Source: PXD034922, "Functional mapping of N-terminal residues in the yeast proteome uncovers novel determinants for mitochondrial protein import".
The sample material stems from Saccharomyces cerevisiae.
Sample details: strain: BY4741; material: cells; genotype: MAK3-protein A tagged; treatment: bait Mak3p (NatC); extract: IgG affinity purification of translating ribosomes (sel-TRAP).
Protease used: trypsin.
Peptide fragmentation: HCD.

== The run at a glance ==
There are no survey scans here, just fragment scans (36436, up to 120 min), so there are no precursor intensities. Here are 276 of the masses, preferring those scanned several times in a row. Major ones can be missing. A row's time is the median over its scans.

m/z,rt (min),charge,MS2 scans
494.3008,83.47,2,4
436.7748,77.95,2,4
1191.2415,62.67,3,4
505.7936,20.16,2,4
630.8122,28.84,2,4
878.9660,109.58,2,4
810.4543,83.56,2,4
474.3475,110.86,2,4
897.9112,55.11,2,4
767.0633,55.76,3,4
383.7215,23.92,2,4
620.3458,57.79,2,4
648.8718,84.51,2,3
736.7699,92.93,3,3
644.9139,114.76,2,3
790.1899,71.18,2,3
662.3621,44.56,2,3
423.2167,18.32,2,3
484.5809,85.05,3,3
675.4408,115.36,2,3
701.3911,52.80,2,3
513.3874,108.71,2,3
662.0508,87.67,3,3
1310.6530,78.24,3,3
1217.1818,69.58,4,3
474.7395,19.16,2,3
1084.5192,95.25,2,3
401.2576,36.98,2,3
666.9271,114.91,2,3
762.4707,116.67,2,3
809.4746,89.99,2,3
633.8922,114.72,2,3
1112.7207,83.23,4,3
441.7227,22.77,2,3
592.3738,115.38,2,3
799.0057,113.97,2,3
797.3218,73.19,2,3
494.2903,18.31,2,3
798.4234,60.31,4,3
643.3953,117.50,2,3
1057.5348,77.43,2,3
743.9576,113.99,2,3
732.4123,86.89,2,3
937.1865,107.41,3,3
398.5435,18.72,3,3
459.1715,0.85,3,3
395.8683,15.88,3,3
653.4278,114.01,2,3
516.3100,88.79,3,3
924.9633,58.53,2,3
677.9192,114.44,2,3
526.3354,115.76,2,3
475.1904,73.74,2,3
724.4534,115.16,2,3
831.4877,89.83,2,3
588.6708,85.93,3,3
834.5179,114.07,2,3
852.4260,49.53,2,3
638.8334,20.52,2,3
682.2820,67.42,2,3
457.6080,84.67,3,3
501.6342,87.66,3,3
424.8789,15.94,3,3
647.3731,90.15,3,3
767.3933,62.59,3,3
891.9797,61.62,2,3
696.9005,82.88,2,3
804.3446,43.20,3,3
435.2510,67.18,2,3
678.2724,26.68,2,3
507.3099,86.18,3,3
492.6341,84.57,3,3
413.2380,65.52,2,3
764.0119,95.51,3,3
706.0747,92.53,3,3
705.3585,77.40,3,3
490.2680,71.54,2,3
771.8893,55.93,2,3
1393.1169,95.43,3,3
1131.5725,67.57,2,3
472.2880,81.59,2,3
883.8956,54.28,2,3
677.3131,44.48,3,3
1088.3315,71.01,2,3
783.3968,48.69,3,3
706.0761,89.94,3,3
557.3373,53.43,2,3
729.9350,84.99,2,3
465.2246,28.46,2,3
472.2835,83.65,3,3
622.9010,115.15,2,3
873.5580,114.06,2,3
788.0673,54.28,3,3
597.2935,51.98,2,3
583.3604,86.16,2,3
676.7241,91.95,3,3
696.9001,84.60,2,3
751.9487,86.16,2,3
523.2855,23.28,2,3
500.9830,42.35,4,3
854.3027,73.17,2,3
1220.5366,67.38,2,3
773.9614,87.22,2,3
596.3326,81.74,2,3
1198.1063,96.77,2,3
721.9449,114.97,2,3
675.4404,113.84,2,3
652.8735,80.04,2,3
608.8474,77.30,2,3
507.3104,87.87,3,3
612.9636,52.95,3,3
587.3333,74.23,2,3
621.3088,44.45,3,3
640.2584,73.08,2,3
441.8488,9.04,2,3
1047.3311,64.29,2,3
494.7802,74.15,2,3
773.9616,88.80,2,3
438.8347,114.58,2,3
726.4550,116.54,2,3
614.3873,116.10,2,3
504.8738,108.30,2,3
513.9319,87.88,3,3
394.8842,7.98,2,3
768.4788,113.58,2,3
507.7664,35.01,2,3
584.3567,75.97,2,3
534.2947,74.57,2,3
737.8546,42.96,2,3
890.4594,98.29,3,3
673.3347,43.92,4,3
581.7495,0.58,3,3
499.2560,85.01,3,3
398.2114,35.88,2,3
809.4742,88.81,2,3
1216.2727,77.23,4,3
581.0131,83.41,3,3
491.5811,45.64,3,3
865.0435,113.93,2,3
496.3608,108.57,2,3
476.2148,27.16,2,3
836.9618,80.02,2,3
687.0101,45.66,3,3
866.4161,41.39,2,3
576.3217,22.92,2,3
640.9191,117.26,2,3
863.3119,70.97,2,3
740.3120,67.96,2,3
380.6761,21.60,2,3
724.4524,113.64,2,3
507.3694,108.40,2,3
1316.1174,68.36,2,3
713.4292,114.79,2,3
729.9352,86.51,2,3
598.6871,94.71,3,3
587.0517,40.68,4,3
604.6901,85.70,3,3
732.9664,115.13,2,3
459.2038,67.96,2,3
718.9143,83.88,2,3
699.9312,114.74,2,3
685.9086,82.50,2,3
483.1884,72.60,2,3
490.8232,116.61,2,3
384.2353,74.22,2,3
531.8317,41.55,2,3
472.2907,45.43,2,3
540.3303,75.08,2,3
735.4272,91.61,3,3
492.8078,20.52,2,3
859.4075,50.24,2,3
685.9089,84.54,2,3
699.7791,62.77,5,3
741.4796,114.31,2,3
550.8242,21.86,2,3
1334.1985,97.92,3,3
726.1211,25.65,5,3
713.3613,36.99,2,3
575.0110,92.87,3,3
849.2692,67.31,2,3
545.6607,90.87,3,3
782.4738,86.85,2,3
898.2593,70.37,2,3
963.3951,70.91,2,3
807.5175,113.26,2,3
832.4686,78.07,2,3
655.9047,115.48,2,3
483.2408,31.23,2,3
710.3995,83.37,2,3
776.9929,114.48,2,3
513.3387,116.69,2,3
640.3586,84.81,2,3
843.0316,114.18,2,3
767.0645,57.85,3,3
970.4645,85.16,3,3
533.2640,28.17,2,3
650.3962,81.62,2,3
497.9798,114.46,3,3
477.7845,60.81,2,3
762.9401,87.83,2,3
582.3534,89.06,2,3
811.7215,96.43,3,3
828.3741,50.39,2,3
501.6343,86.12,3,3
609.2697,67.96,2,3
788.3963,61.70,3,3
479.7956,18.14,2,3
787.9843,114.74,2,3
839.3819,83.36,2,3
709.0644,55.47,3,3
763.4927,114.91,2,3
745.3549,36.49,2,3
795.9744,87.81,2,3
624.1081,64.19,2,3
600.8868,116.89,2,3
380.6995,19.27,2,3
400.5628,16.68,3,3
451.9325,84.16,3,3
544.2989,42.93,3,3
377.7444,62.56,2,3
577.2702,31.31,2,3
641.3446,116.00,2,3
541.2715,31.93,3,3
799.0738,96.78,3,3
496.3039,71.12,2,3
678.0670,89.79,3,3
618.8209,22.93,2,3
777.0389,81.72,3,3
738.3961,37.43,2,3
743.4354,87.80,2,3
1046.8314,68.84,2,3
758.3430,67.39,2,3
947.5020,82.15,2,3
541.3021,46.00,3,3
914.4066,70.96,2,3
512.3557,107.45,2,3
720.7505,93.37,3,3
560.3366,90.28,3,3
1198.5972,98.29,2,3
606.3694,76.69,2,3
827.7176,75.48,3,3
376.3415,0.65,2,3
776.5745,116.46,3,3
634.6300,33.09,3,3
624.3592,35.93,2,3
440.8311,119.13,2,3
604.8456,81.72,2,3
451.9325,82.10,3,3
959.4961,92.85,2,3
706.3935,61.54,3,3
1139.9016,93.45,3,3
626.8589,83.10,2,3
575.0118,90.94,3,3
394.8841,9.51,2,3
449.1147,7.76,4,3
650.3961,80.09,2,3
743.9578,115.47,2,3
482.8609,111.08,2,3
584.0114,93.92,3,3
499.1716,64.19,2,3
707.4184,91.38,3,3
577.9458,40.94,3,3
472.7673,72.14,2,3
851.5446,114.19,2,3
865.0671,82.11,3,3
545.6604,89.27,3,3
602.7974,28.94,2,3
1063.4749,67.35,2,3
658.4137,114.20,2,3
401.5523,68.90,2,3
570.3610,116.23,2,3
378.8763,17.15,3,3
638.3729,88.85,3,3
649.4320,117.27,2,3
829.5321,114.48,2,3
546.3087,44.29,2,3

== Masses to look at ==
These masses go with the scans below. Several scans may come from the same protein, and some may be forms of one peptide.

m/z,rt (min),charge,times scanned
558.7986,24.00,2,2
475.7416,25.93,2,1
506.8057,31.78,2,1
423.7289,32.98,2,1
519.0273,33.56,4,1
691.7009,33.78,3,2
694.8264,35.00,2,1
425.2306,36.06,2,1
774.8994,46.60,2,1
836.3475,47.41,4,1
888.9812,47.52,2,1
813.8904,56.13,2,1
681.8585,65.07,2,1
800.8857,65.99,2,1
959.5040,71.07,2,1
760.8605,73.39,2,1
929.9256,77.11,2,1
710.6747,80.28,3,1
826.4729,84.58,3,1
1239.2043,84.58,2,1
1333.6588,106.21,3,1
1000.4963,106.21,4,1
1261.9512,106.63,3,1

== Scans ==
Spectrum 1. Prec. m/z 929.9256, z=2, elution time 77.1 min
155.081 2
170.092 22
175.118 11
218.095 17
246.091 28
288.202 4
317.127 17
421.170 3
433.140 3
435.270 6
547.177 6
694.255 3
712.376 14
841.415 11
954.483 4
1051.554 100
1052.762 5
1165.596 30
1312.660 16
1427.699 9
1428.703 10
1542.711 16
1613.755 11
Rank 1: NMADDFNPLENYFIR
Conf.: 0.99
Also possible: n/a
From: Protein SLF1 (SLF1, Q12034)
Peak assignments:
155.081 2 unknown
170.092 22 unknown
175.118 11 y1
218.095 17 a2
246.091 28 b2
288.202 4 y2
317.127 17 b3
421.170 3 unknown
433.140 3 int. MADD
435.270 6 y3
547.177 6 b5
694.255 3 b6
712.376 14 y5
841.415 11 y6
954.483 4 unknown
1051.554 100 y8
1052.762 5 unknown
1165.596 30 y9
1312.660 16 y10
1427.699 9 y11
1428.703 10 y11 13C
1542.711 16 y12
1613.755 11 y13

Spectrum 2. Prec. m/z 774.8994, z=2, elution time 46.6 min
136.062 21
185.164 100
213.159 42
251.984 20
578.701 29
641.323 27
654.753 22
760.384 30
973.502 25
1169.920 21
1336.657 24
Rank 1: LVEFSNVNELQEK
Conf.: 0.90
Also possible: n/a
From: Protein MLP2 (MLP2, P40457)
Peak assignments:
136.062 21 unknown
185.164 100 a2
213.159 42 b2
251.984 20 unknown
578.701 29 unknown
641.323 27 unknown
654.753 22 unknown
760.384 30 y6
973.502 25 y8
1169.920 21 unknown
1336.657 24 y11

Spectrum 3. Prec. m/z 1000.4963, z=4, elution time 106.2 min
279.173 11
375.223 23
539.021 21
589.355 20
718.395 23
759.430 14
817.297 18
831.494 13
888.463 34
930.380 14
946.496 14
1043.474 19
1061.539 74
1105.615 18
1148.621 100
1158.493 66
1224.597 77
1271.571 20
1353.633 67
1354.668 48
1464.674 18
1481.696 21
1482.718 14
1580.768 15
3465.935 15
Rank 1: SKIDTLTELFPDWTSDDLIDIVQEYDDLETIIDK
Conf.: 0.90
Also possible: n/a
From: RNA polymerase II degradation factor 1 (DEF1, P35732)
Peak assignments:
279.173 11 unknown
375.223 23 y3
539.021 21 unknown
589.355 20 y5
718.395 23 y6
759.430 14 b7
817.297 18 unknown
831.494 13 y7
888.463 34 b8
930.380 14 unknown
946.496 14 y8
1043.474 19 unknown
1061.539 74 y9
1105.615 18 unknown
1148.621 100 b10
1158.493 66 unknown
1224.597 77 y10
1271.571 20 unknown
1353.633 67 y11
1354.668 48 unknown
1464.674 18 y12-NH3
1481.696 21 y12
1482.718 14 unknown
1580.768 15 y13
3465.935 15 unknown

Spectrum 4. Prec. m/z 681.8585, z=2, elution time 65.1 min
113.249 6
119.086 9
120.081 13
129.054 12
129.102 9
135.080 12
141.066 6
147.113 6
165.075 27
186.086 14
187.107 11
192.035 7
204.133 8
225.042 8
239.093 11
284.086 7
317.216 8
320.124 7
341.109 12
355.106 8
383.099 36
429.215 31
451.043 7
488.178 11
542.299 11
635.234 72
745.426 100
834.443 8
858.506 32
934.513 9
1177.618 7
Rank 1: ANDGFIPMSLIGK
Conf.: 0.99
Also possible: n/a
From: Protein SLF1 (SLF1, Q12034)
Peak assignments:
113.249 6 unknown
119.086 9 unknown
120.081 13 F immonium
129.054 12 unknown
129.102 9 y1-H2O
135.080 12 unknown
141.066 6 unknown
147.113 6 y1
165.075 27 unknown
186.086 14 b2
187.107 11 y2-NH3
192.035 7 unknown
204.133 8 y2
225.042 8 unknown
239.093 11 unknown
284.086 7 b3-NH3
317.216 8 y3
320.124 7 int. DGF
341.109 12 b4-NH3
355.106 8 unknown
383.099 36 unknown
429.215 31 int. IPMS
451.043 7 unknown
488.178 11 b5-NH3
542.299 11 int. PMSLI
635.234 72 unknown
745.426 100 y7
834.443 8 unknown
858.506 32 y8
934.513 9 unknown
1177.618 7 y11

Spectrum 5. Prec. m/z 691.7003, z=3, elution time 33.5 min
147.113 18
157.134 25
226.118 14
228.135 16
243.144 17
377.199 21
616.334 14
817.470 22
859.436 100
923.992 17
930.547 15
Rank 1: INKYESSPSHIELVVTEK
Conf.: 0.90
Also possible: n/a
From: Large ribosomal subunit protein uL22A (RPL17A, P05740) (or a close relative)
Peak assignments:
147.113 18 y1
157.134 25 unknown
226.118 14 unknown
228.135 16 b2
243.144 17 int. NK
377.199 21 y3
616.334 14 unknown
817.470 22 y7
859.436 100 y15^2
923.992 17 unknown
930.547 15 y8

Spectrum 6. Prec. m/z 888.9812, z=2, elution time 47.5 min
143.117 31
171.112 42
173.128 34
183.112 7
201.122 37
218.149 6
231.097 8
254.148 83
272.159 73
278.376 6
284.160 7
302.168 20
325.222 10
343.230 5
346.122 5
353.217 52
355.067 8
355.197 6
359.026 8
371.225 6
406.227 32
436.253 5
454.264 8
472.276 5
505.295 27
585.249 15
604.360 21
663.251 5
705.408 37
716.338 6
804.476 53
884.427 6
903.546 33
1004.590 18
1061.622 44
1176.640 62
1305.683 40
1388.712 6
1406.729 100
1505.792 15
Rank 1: AVTVTEDGTVVTVVSTAK
Conf.: 0.99
Also possible: n/a
From: Large ribosomal subunit protein eL22A (RPL22A, P05749)
Peak assignments:
143.117 31 a2
171.112 42 b2
173.128 34 unknown
183.112 7 unknown
201.122 37 y2-NH3
218.149 6 y2
231.097 8 int. TE
254.148 83 b3-H2O
272.159 73 b3
278.376 6 unknown
284.160 7 unknown
302.168 20 y3-NH3
325.222 10 unknown
343.230 5 a4
346.122 5 int. TED
353.217 52 b4-H2O
355.067 8 unknown
355.197 6 unknown
359.026 8 unknown
371.225 6 b4
406.227 32 y4
436.253 5 unknown
454.264 8 b5-H2O
472.276 5 b5
505.295 27 y5
585.249 15 unknown
604.360 21 y6
663.251 5 unknown
705.408 37 y7
716.338 6 b7
804.476 53 y8
884.427 6 unknown
903.546 33 y9
1004.590 18 y10
1061.622 44 y11
1176.640 62 y12
1305.683 40 y13
1388.712 6 y14-H2O
1406.729 100 y14
1505.792 15 y15

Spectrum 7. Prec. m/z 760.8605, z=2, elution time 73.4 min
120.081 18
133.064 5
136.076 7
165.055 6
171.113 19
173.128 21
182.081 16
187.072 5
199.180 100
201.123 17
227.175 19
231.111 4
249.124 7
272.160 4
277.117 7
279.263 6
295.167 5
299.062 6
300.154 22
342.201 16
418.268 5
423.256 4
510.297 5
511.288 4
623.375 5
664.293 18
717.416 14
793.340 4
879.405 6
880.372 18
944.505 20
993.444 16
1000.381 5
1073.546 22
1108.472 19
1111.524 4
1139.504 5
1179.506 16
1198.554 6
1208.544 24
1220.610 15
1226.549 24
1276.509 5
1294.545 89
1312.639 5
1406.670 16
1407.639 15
Rank 1: no confident match

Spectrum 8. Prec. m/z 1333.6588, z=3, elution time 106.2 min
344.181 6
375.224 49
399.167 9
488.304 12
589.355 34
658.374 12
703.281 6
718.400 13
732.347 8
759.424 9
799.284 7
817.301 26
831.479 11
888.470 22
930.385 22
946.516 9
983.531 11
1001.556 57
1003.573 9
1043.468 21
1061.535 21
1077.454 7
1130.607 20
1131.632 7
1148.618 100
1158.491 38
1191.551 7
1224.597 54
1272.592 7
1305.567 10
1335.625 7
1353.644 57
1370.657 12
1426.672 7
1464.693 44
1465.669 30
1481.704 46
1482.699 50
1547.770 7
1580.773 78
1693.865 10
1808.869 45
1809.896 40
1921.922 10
The same neutral mass as scan 3, in a different charge state and at about the same time. Shared peaks include that scan's y6, y7, y8, y9, y10, y11, y12 and y13.
Rank 1: SKIDTLTELFPDWTSDDLIDIVQEYDDLETIIDK
Conf.: 0.99
Also possible: n/a
From: RNA polymerase II degradation factor 1 (DEF1, P35732)
Peak assignments:
344.181 6 int. LTE
375.224 49 y3
399.167 9 int. PDW
488.304 12 y4
589.355 34 y5
658.374 12 b6
703.281 6 unknown
718.400 13 y6
732.347 8 y12-H2O^2
759.424 9 b7
799.284 7 unknown
817.301 26 unknown
831.479 11 y7
888.470 22 b8
930.385 22 unknown
946.516 9 y8
983.531 11 b9-H2O
1001.556 57 b9
1003.573 9 unknown
1043.468 21 unknown
1061.535 21 y9
1077.454 7 unknown
1130.607 20 b10-H2O
1131.632 7 unknown
1148.618 100 b10
1158.491 38 unknown
1191.551 7 unknown
1224.597 54 y10
1272.592 7 unknown
1305.567 10 unknown
1335.625 7 y11-H2O
1353.644 57 y11
1370.657 12 unknown
1426.672 7 unknown
1464.693 44 y12-NH3
1465.669 30 unknown
1481.704 46 y12
1482.699 50 y12 13C
1547.770 7 unknown
1580.773 78 y13
1693.865 10 y14
1808.869 45 y15
1809.896 40 unknown
1921.922 10 unknown

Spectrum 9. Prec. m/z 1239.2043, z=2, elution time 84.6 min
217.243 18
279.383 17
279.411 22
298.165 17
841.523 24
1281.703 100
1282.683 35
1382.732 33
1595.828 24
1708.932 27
Rank 1: QIITTVLLNVTPPDMPGINLISK
Conf.: 0.60
Also possible: n/a
From: DNA-directed RNA polymerase I subunit RPA190 (RPA190, P10964), if the peptide is right
Peak assignments:
217.243 18 unknown
279.383 17 unknown
279.411 22 unknown
298.165 17 unknown
841.523 24 y8
1281.703 100 y12
1282.683 35 unknown
1382.732 33 y13
1595.828 24 y15
1708.932 27 y16

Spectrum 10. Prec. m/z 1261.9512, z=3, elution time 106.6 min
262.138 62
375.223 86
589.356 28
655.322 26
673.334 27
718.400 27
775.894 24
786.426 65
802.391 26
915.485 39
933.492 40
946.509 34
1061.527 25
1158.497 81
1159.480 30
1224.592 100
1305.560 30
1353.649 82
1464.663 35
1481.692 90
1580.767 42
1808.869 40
Against scan 8, the neutral mass is about 215.12 Da lighter. Shared peaks include that scan's y6, y8, y9, y10, y11, y12, y13 and y15. Shifted by that mass: scan 8's b8 to 673.334 (b6 here), b9 to 786.426 (b7 here), b10 to 933.492 (b8 here).
Rank 1: IDTLTELFPDWTSDDLIDIVQEYDDLETIIDK
Conf.: 0.90
Also possible: n/a
From: RNA polymerase II degradation factor 1 (DEF1, P35732)
Peak assignments:
262.138 62 y2
375.223 86 y3
589.356 28 y5
655.322 26 b6-H2O
673.334 27 b6
718.400 27 y6
775.894 24 unknown
786.426 65 b7
802.391 26 unknown
915.485 39 b8-H2O
933.492 40 b8
946.509 34 y8
1061.527 25 y9
1158.497 81 unknown
1159.480 30 unknown
1224.592 100 y10
1305.560 30 unknown
1353.649 82 y11
1464.663 35 y12-NH3
1481.692 90 y12
1580.767 42 y13
1808.869 40 y15

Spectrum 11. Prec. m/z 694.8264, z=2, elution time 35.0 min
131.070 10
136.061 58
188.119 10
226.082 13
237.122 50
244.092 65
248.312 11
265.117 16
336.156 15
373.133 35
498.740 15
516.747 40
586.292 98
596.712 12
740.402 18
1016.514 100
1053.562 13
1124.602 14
Rank 1: NEEPSFVPGQER
Conf.: 0.90
Also possible: n/a
From: Ribosome biogenesis protein BMS1 (BMS1, Q08965)
Peak assignments:
131.070 10 unknown
136.061 58 unknown
188.119 10 unknown
226.082 13 b2-H2O
237.122 50 unknown
244.092 65 b2
248.312 11 unknown
265.117 16 unknown
336.156 15 unknown
373.133 35 b3
498.740 15 unknown
516.747 40 unknown
586.292 98 y5
596.712 12 unknown
740.402 18 unknown
1016.514 100 y9
1053.562 13 unknown
1124.602 14 unknown

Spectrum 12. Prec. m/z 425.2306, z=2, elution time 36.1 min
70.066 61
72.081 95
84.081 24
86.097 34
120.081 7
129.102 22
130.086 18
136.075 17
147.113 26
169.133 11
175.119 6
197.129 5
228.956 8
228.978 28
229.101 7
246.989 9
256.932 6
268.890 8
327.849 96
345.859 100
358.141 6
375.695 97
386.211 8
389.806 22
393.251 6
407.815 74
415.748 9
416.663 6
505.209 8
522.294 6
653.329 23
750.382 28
Rank 1: VPMEFVK
Conf.: 0.99
Also possible: n/a
From: Ribosome biogenesis protein BMS1 (BMS1, Q08965)
Peak assignments:
70.066 61 P immonium
72.081 95 V immonium
84.081 24 K-NH3 immonium
86.097 34 unknown
120.081 7 F immonium
129.102 22 y1-H2O
130.086 18 y1-NH3
136.075 17 unknown
147.113 26 y1
169.133 11 a2
175.119 6 unknown
197.129 5 b2
228.956 8 unknown
228.978 28 unknown
229.101 7 int. PM
246.989 9 unknown
256.932 6 unknown
268.890 8 unknown
327.849 96 unknown
345.859 100 unknown
358.141 6 int. PME
375.695 97 y6^2
386.211 8 unknown
389.806 22 unknown
393.251 6 y3
407.815 74 unknown
415.748 9 unknown
416.663 6 unknown
505.209 8 int. PMEF
522.294 6 y4
653.329 23 y5
750.382 28 y6

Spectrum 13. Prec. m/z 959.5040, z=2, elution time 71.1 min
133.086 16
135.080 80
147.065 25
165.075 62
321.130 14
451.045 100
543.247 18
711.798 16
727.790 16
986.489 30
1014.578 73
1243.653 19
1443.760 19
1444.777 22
Rank 1: M[+15.9949]VNLSLGGDPNLILASMR with an M+1 precursor
Conf.: 0.60
Also possible: n/a
From: Protein SLF1 (SLF1, Q12034), if the peptide is right
Peak assignments:
133.086 16 unknown
135.080 80 unknown
147.065 25 unknown
165.075 62 unknown
321.130 14 unknown
451.045 100 unknown
543.247 18 unknown
711.798 16 unknown
727.790 16 unknown
986.489 30 unknown
1014.578 73 y9
1243.653 19 y12
1443.760 19 y14
1444.777 22 unknown

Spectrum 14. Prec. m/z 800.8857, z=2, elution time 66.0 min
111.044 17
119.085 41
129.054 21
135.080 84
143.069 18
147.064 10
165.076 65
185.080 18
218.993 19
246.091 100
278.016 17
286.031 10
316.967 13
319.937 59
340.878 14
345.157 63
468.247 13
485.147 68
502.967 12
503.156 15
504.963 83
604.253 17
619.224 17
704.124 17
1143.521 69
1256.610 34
Rank 1: MNVIGGEDFGIFSSK
Conf.: 0.90
Also possible: n/a
From: U3 small nucleolar ribonucleoprotein protein LCP5 (LCP5, P40079)
Peak assignments:
111.044 17 unknown
119.085 41 unknown
129.054 21 unknown
135.080 84 unknown
143.069 18 unknown
147.064 10 unknown
165.076 65 unknown
185.080 18 unknown
218.993 19 unknown
246.091 100 b2
278.016 17 unknown
286.031 10 unknown
316.967 13 unknown
319.937 59 unknown
340.878 14 unknown
345.157 63 b3
468.247 13 y4
485.147 68 unknown
502.967 12 unknown
503.156 15 unknown
504.963 83 unknown
604.253 17 unknown
619.224 17 unknown
704.124 17 unknown
1143.521 69 y11
1256.610 34 y12

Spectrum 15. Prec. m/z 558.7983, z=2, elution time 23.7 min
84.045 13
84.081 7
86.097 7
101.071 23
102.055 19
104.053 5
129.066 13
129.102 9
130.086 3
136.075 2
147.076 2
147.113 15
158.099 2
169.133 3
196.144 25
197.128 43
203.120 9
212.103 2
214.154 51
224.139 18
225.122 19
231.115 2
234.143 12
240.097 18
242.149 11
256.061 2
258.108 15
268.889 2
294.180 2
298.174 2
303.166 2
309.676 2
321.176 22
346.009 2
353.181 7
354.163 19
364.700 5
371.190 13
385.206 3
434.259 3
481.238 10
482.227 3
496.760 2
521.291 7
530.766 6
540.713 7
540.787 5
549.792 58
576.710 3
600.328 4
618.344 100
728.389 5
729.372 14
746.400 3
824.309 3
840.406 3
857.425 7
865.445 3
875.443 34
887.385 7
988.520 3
Rank 1: QIEQPSLSSK
Conf.: 0.99
Also possible: n/a
From: RNA polymerase II degradation factor 1 (DEF1, P35732)
Peak assignments:
84.045 13 E-H2O immonium
84.081 7 K-NH3 immonium
86.097 7 L/I immonium
101.071 23 a1
102.055 19 E immonium
104.053 5 unknown
129.066 13 unknown
129.102 9 y1-H2O
130.086 3 y1-NH3
136.075 2 unknown
147.076 2 unknown
147.113 15 y1
158.099 2 unknown
169.133 3 unknown
196.144 25 unknown
197.128 43 unknown
203.120 9 unknown
212.103 2 unknown
214.154 51 a2
224.139 18 b2-H2O
225.122 19 b2-NH3
231.115 2 unknown
234.143 12 y2
240.097 18 int. EQ-H2O
242.149 11 b2
256.061 2 unknown
258.108 15 int. EQ
268.889 2 unknown
294.180 2 unknown
298.174 2 int. PSL
303.166 2 y3-H2O
309.676 2 y6^2
321.176 22 y3
346.009 2 unknown
353.181 7 b3-H2O
354.163 19 b3-NH3
364.700 5 y7-H2O^2
371.190 13 b3
385.206 3 int. PSLS
434.259 3 y4
481.238 10 b4-H2O
482.227 3 b4-NH3
496.760 2 unknown
521.291 7 y5
530.766 6 unknown
540.713 7 unknown
540.787 5 unknown
549.792 58 precursor-H2O^2
576.710 3 unknown
600.328 4 y6-H2O
618.344 100 y6
728.389 5 y7-H2O
729.372 14 y7-NH3
746.400 3 y7
824.309 3 unknown
840.406 3 unknown
857.425 7 y8-H2O
865.445 3 b8-H2O
875.443 34 y8
887.385 7 unknown
988.520 3 y9

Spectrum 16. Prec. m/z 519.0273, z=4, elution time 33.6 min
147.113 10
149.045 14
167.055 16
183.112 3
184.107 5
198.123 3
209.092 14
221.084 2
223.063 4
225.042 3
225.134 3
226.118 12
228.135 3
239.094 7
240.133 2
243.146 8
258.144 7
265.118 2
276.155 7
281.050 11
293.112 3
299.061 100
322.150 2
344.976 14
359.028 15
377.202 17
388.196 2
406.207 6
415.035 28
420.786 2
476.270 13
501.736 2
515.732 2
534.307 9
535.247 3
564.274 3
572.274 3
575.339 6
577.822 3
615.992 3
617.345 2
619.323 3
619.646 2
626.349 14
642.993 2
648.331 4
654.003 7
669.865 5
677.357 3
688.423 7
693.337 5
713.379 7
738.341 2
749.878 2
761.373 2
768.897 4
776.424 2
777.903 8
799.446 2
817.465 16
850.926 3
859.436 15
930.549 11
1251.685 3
Same neutral mass as scan 5, in a different charge state and at about the same time. The peaks in common include scan 5's b2, y1, y3, y7, y8 and y15^2.
Rank 1: INKYESSPSHIELVVTEK
Conf.: 0.99
Also possible: n/a
From: Large ribosomal subunit protein uL22A (RPL17A, P05740) (or a close relative)
Peak assignments:
147.113 10 y1
149.045 14 unknown
167.055 16 unknown
183.112 3 unknown
184.107 5 unknown
198.123 3 unknown
209.092 14 unknown
221.084 2 unknown
223.063 4 unknown
225.042 3 unknown
225.134 3 unknown
226.118 12 unknown
228.135 3 b2
239.094 7 unknown
240.133 2 unknown
243.146 8 unknown
258.144 7 y2-H2O
265.118 2 unknown
276.155 7 y2
281.050 11 unknown
293.112 3 unknown
299.061 100 unknown
322.150 2 int. PSH
344.976 14 unknown
359.028 15 unknown
377.202 17 y3
388.196 2 unknown
406.207 6 int. NKY
415.035 28 unknown
420.786 2 unknown
476.270 13 y4
501.736 2 unknown
515.732 2 unknown
534.307 9 y9^2
535.247 3 int. NKYE
564.274 3 int. PSHIE
572.274 3 b10^2
575.339 6 y5
577.822 3 y10^2
615.992 3 y16^3
617.345 2 y11-H2O^2
619.323 3 unknown
619.646 2 unknown
626.349 14 y11^2
642.993 2 b17^3
648.331 4 b5
654.003 7 y17^3
669.865 5 y12^2
677.357 3 int. PSHIEL
688.423 7 y6
693.337 5 b12^2
713.379 7 y13^2
738.341 2 unknown
749.878 2 b13^2
761.373 2 unknown
768.897 4 y14-H2O^2
776.424 2 unknown
777.903 8 y14^2
799.446 2 unknown
817.465 16 y7
850.926 3 y15-NH3^2
859.436 15 y15^2
930.549 11 y8
1251.685 3 y11

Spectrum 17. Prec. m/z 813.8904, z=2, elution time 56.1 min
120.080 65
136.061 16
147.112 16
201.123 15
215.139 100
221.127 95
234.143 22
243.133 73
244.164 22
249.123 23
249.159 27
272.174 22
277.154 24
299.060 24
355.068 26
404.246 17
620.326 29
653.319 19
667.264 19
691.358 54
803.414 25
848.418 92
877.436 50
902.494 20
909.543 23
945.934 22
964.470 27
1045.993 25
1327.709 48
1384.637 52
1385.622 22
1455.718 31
Rank 1: none found

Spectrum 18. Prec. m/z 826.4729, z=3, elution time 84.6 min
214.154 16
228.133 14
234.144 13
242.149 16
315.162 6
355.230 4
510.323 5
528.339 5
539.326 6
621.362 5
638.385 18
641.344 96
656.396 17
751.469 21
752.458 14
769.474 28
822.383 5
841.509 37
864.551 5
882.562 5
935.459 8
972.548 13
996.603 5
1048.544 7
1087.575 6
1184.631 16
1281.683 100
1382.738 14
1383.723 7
Rank 1: QIITTVLLNVTPPDMPGINLISK
Conf.: 0.99
Also possible: n/a
From: DNA-directed RNA polymerase I subunit RPA190 (RPA190, P10964)
Peak assignments:
214.154 16 a2
228.133 14 int. LN
234.144 13 y2
242.149 16 b2
315.162 6 int. NVT
355.230 4 b3
510.323 5 unknown
528.339 5 unknown
539.326 6 unknown
621.362 5 unknown
638.385 18 b6-H2O
641.344 96 y12^2
656.396 17 b6
751.469 21 b7-H2O
752.458 14 b7-NH3
769.474 28 b7
822.383 5 unknown
841.509 37 y8
864.551 5 b8-H2O
882.562 5 b8
935.459 8 unknown
972.548 13 y9
996.603 5 b9
1048.544 7 unknown
1087.575 6 y10
1184.631 16 y11
1281.683 100 y12
1382.738 14 y13
1383.723 7 unknown

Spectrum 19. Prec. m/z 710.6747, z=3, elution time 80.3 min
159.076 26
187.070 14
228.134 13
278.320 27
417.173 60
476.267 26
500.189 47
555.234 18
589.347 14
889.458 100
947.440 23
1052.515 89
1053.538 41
Rank 1: DADGTLVQFMYGGDAIDITK
Conf.: 0.90
Also possible: n/a
From: DNA-directed RNA polymerase I subunit RPA190 (RPA190, P10964)
Peak assignments:
159.076 26 a2
187.070 14 b2
228.134 13 int. VQ
278.320 27 unknown
417.173 60 unknown
476.267 26 y4
500.189 47 unknown
555.234 18 b6-H2O
589.347 14 y5
889.458 100 y9
947.440 23 b9
1052.515 89 y10
1053.538 41 unknown

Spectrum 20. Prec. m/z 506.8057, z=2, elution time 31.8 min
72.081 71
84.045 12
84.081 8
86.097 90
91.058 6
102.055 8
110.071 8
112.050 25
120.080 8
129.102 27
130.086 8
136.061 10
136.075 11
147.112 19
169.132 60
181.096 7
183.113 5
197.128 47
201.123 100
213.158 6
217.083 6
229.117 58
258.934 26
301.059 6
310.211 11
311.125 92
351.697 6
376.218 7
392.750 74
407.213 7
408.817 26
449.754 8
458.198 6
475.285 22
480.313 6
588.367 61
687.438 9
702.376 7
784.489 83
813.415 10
Rank 1: VEPVLVASAK
Conf.: 0.99
Also possible: n/a
From: Large ribosomal subunit protein eL31A (RPL31A, P0C2H8) (or a close relative)
Peak assignments:
72.081 71 V immonium
84.045 12 E-H2O immonium
84.081 8 K-NH3 immonium
86.097 90 L/I immonium
91.058 6 unknown
102.055 8 E immonium
110.071 8 unknown
112.050 25 unknown
120.080 8 unknown
129.102 27 y1-H2O
130.086 8 y1-NH3
136.061 10 unknown
136.075 11 unknown
147.112 19 y1
169.132 60 int. PV-CO
181.096 7 unknown
183.113 5 unknown
197.128 47 int. PV
201.123 100 a2
213.158 6 int. VL
217.083 6 unknown
229.117 58 b2
258.934 26 unknown
301.059 6 unknown
310.211 11 int. PVL
311.125 92 unknown
351.697 6 unknown
376.218 7 y4
392.750 74 y8^2
407.213 7 unknown
408.817 26 unknown
449.754 8 unknown
458.198 6 unknown
475.285 22 y5
480.313 6 int. PVLVA
588.367 61 y6
687.438 9 y7
702.376 7 unknown
784.489 83 y8
813.415 10 unknown

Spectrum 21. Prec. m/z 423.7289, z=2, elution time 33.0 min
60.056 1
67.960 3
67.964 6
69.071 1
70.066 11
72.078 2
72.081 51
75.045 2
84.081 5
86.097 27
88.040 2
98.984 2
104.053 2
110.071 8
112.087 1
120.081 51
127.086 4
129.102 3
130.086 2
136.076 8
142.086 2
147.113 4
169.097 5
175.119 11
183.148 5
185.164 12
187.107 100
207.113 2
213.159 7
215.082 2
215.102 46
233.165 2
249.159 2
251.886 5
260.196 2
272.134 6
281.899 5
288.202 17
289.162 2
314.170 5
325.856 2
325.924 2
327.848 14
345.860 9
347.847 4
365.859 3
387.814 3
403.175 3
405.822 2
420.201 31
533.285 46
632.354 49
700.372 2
Rank 1: DVVLMNR
Conf.: 0.99
Also possible: n/a
From: DNA-directed RNA polymerase I subunit RPA190 (RPA190, P10964)
Peak assignments:
60.056 1 unknown
67.960 3 unknown
67.964 6 unknown
69.071 1 unknown
70.066 11 unknown
72.078 2 unknown
72.081 51 V immonium
75.045 2 unknown
84.081 5 unknown
86.097 27 L/I immonium
88.040 2 a1
98.984 2 unknown
104.053 2 M immonium
110.071 8 unknown
112.087 1 R-NH3 immonium
120.081 51 unknown
127.086 4 unknown
129.102 3 unknown
130.086 2 unknown
136.076 8 unknown
142.086 2 unknown
147.113 4 unknown
169.097 5 unknown
175.119 11 y1
183.148 5 unknown
185.164 12 int. VL-CO
187.107 100 a2
207.113 2 unknown
213.159 7 int. VL
215.082 2 unknown
215.102 46 b2
233.165 2 unknown
249.159 2 unknown
251.886 5 unknown
260.196 2 unknown
272.134 6 y2-NH3
281.899 5 unknown
288.202 17 unknown
289.162 2 y2
314.170 5 b3
325.856 2 unknown
325.924 2 unknown
327.848 14 unknown
345.860 9 unknown
347.847 4 unknown
365.859 3 unknown
387.814 3 unknown
403.175 3 y3-NH3
405.822 2 unknown
420.201 31 y3
533.285 46 y4
632.354 49 y5
700.372 2 unknown

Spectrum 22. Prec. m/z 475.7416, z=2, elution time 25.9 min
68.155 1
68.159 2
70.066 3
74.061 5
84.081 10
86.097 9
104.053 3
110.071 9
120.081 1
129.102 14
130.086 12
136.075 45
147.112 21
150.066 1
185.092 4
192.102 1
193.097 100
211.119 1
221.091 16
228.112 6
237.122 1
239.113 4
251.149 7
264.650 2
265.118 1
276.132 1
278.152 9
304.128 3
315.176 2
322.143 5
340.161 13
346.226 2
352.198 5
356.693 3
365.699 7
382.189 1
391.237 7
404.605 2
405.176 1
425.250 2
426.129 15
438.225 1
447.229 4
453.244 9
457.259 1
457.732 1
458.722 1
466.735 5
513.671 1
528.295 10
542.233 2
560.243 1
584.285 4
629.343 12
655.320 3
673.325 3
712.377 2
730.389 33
Rank 1: GYTTHLMK
Conf.: 0.99
Also possible: n/a
From: Small ribosomal subunit protein eS17B (RPS17B, P14127) (or a close relative)
Peak assignments:
68.155 1 unknown
68.159 2 unknown
70.066 3 unknown
74.061 5 T immonium
84.081 10 K-NH3 immonium
86.097 9 L/I immonium
104.053 3 M immonium
110.071 9 H immonium
120.081 1 unknown
129.102 14 y1-H2O
130.086 12 y1-NH3
136.075 45 Y immonium
147.112 21 y1
150.066 1 unknown
185.092 4 unknown
192.102 1 unknown
193.097 100 a2
211.119 1 int. TH-CO
221.091 16 b2
228.112 6 unknown
237.122 1 int. YT-CO
239.113 4 int. TH
251.149 7 int. HL
264.650 2 y4^2
265.118 1 int. YT
276.132 1 unknown
278.152 9 y2
304.128 3 b3-H2O
315.176 2 y5^2
322.143 5 unknown
340.161 13 int. TTH
346.226 2 unknown
352.198 5 int. THL
356.693 3 y6-H2O^2
365.699 7 y6^2
382.189 1 int. HLM
391.237 7 y3
404.605 2 unknown
405.176 1 b4-H2O
425.250 2 unknown
426.129 15 unknown
438.225 1 y7-H2O^2
447.229 4 y7^2
453.244 9 int. TTHL
457.259 1 unknown
457.732 1 unknown
458.722 1 unknown
466.735 5 precursor-H2O^2
513.671 1 unknown
528.295 10 y4
542.233 2 b5-H2O
560.243 1 b5
584.285 4 unknown
629.343 12 y5
655.320 3 b6-H2O
673.325 3 b6
712.377 2 y6-H2O
730.389 33 y6

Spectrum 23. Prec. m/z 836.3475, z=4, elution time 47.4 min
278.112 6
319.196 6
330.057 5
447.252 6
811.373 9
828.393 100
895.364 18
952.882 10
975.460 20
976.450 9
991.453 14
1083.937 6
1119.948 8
Rank 1: LHYANTGAYNADFDGDEMNMHFPQNENAR
Conf.: 0.60
Also possible: n/a
From: DNA-directed RNA polymerase I subunit RPA190 (RPA190, P10964), if the peptide is right
Peak assignments:
278.112 6 int. YN
319.196 6 unknown
330.057 5 unknown
447.252 6 unknown
811.373 9 b8-NH3
828.393 100 b8
895.364 18 y15^2
952.882 10 y16^2
975.460 20 y8
976.450 9 unknown
991.453 14 b9
1083.937 6 y18^2
1119.948 8 unknown

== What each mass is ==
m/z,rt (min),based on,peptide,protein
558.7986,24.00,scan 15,QIEQPSLSSK,DEF1
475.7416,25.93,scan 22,GYTTHLMK,RPS17B (or a close relative)
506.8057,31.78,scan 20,VEPVLVASAK,RPL31A (or a close relative)
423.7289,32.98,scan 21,DVVLMNR,RPA190
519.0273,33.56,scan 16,INKYESSPSHIELVVTEK,RPL17A (or a close relative)
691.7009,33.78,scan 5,INKYESSPSHIELVVTEK,RPL17A (or a close relative)
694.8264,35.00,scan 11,NEEPSFVPGQER,BMS1
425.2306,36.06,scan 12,VPMEFVK,BMS1
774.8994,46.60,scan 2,LVEFSNVNELQEK,MLP2
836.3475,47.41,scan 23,LHYANTGAYNADFDGDEMNMHFPQNENAR (uncertain),"RPA190, if the peptide is right"
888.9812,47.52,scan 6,AVTVTEDGTVVTVVSTAK,RPL22A
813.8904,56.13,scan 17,unknown,-
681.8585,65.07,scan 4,ANDGFIPMSLIGK,SLF1
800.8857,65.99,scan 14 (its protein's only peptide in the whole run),MNVIGGEDFGIFSSK,LCP5 (rests on one peptide)
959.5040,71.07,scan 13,M[+15.9949]VNLSLGGDPNLILASMR with an M+1 precursor (uncertain),"SLF1, if the peptide is right"
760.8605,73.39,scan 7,unknown,-
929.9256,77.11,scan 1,NMADDFNPLENYFIR,SLF1
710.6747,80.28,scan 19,DADGTLVQFMYGGDAIDITK,RPA190
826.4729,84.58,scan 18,QIITTVLLNVTPPDMPGINLISK,RPA190
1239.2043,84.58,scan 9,QIITTVLLNVTPPDMPGINLISK (uncertain),"RPA190, if the peptide is right"
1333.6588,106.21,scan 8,SKIDTLTELFPDWTSDDLIDIVQEYDDLETIIDK,DEF1
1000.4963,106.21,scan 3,SKIDTLTELFPDWTSDDLIDIVQEYDDLETIIDK,DEF1
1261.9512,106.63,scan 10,IDTLTELFPDWTSDDLIDIVQEYDDLETIIDK,DEF1

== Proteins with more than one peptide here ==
- Scans 1 and 4: 2 peptides of Protein SLF1 (SLF1, Q12034). These scans cover residues 301-313 and 358-372 of its 447 residues. Scan 13 may belong here too.
- Scans 3, 8, 10 and 15: 3 peptides of RNA polymerase II degradation factor 1 (DEF1, P35732). These scans cover residues 24-57 and 219-228 of its 738 residues.
- Scans 11 and 12: 2 peptides of Ribosome biogenesis protein BMS1 (BMS1, Q08965). These scans cover residues 379-390 and 796-802 of its 1183 residues.
- Scans 18, 19 and 21: 3 peptides of DNA-directed RNA polymerase I subunit RPA190 (RPA190, P10964). These scans cover residues 585-591, 730-752 and 1040-1059 of its 1664 residues. Scans 9 and 23 may belong here too.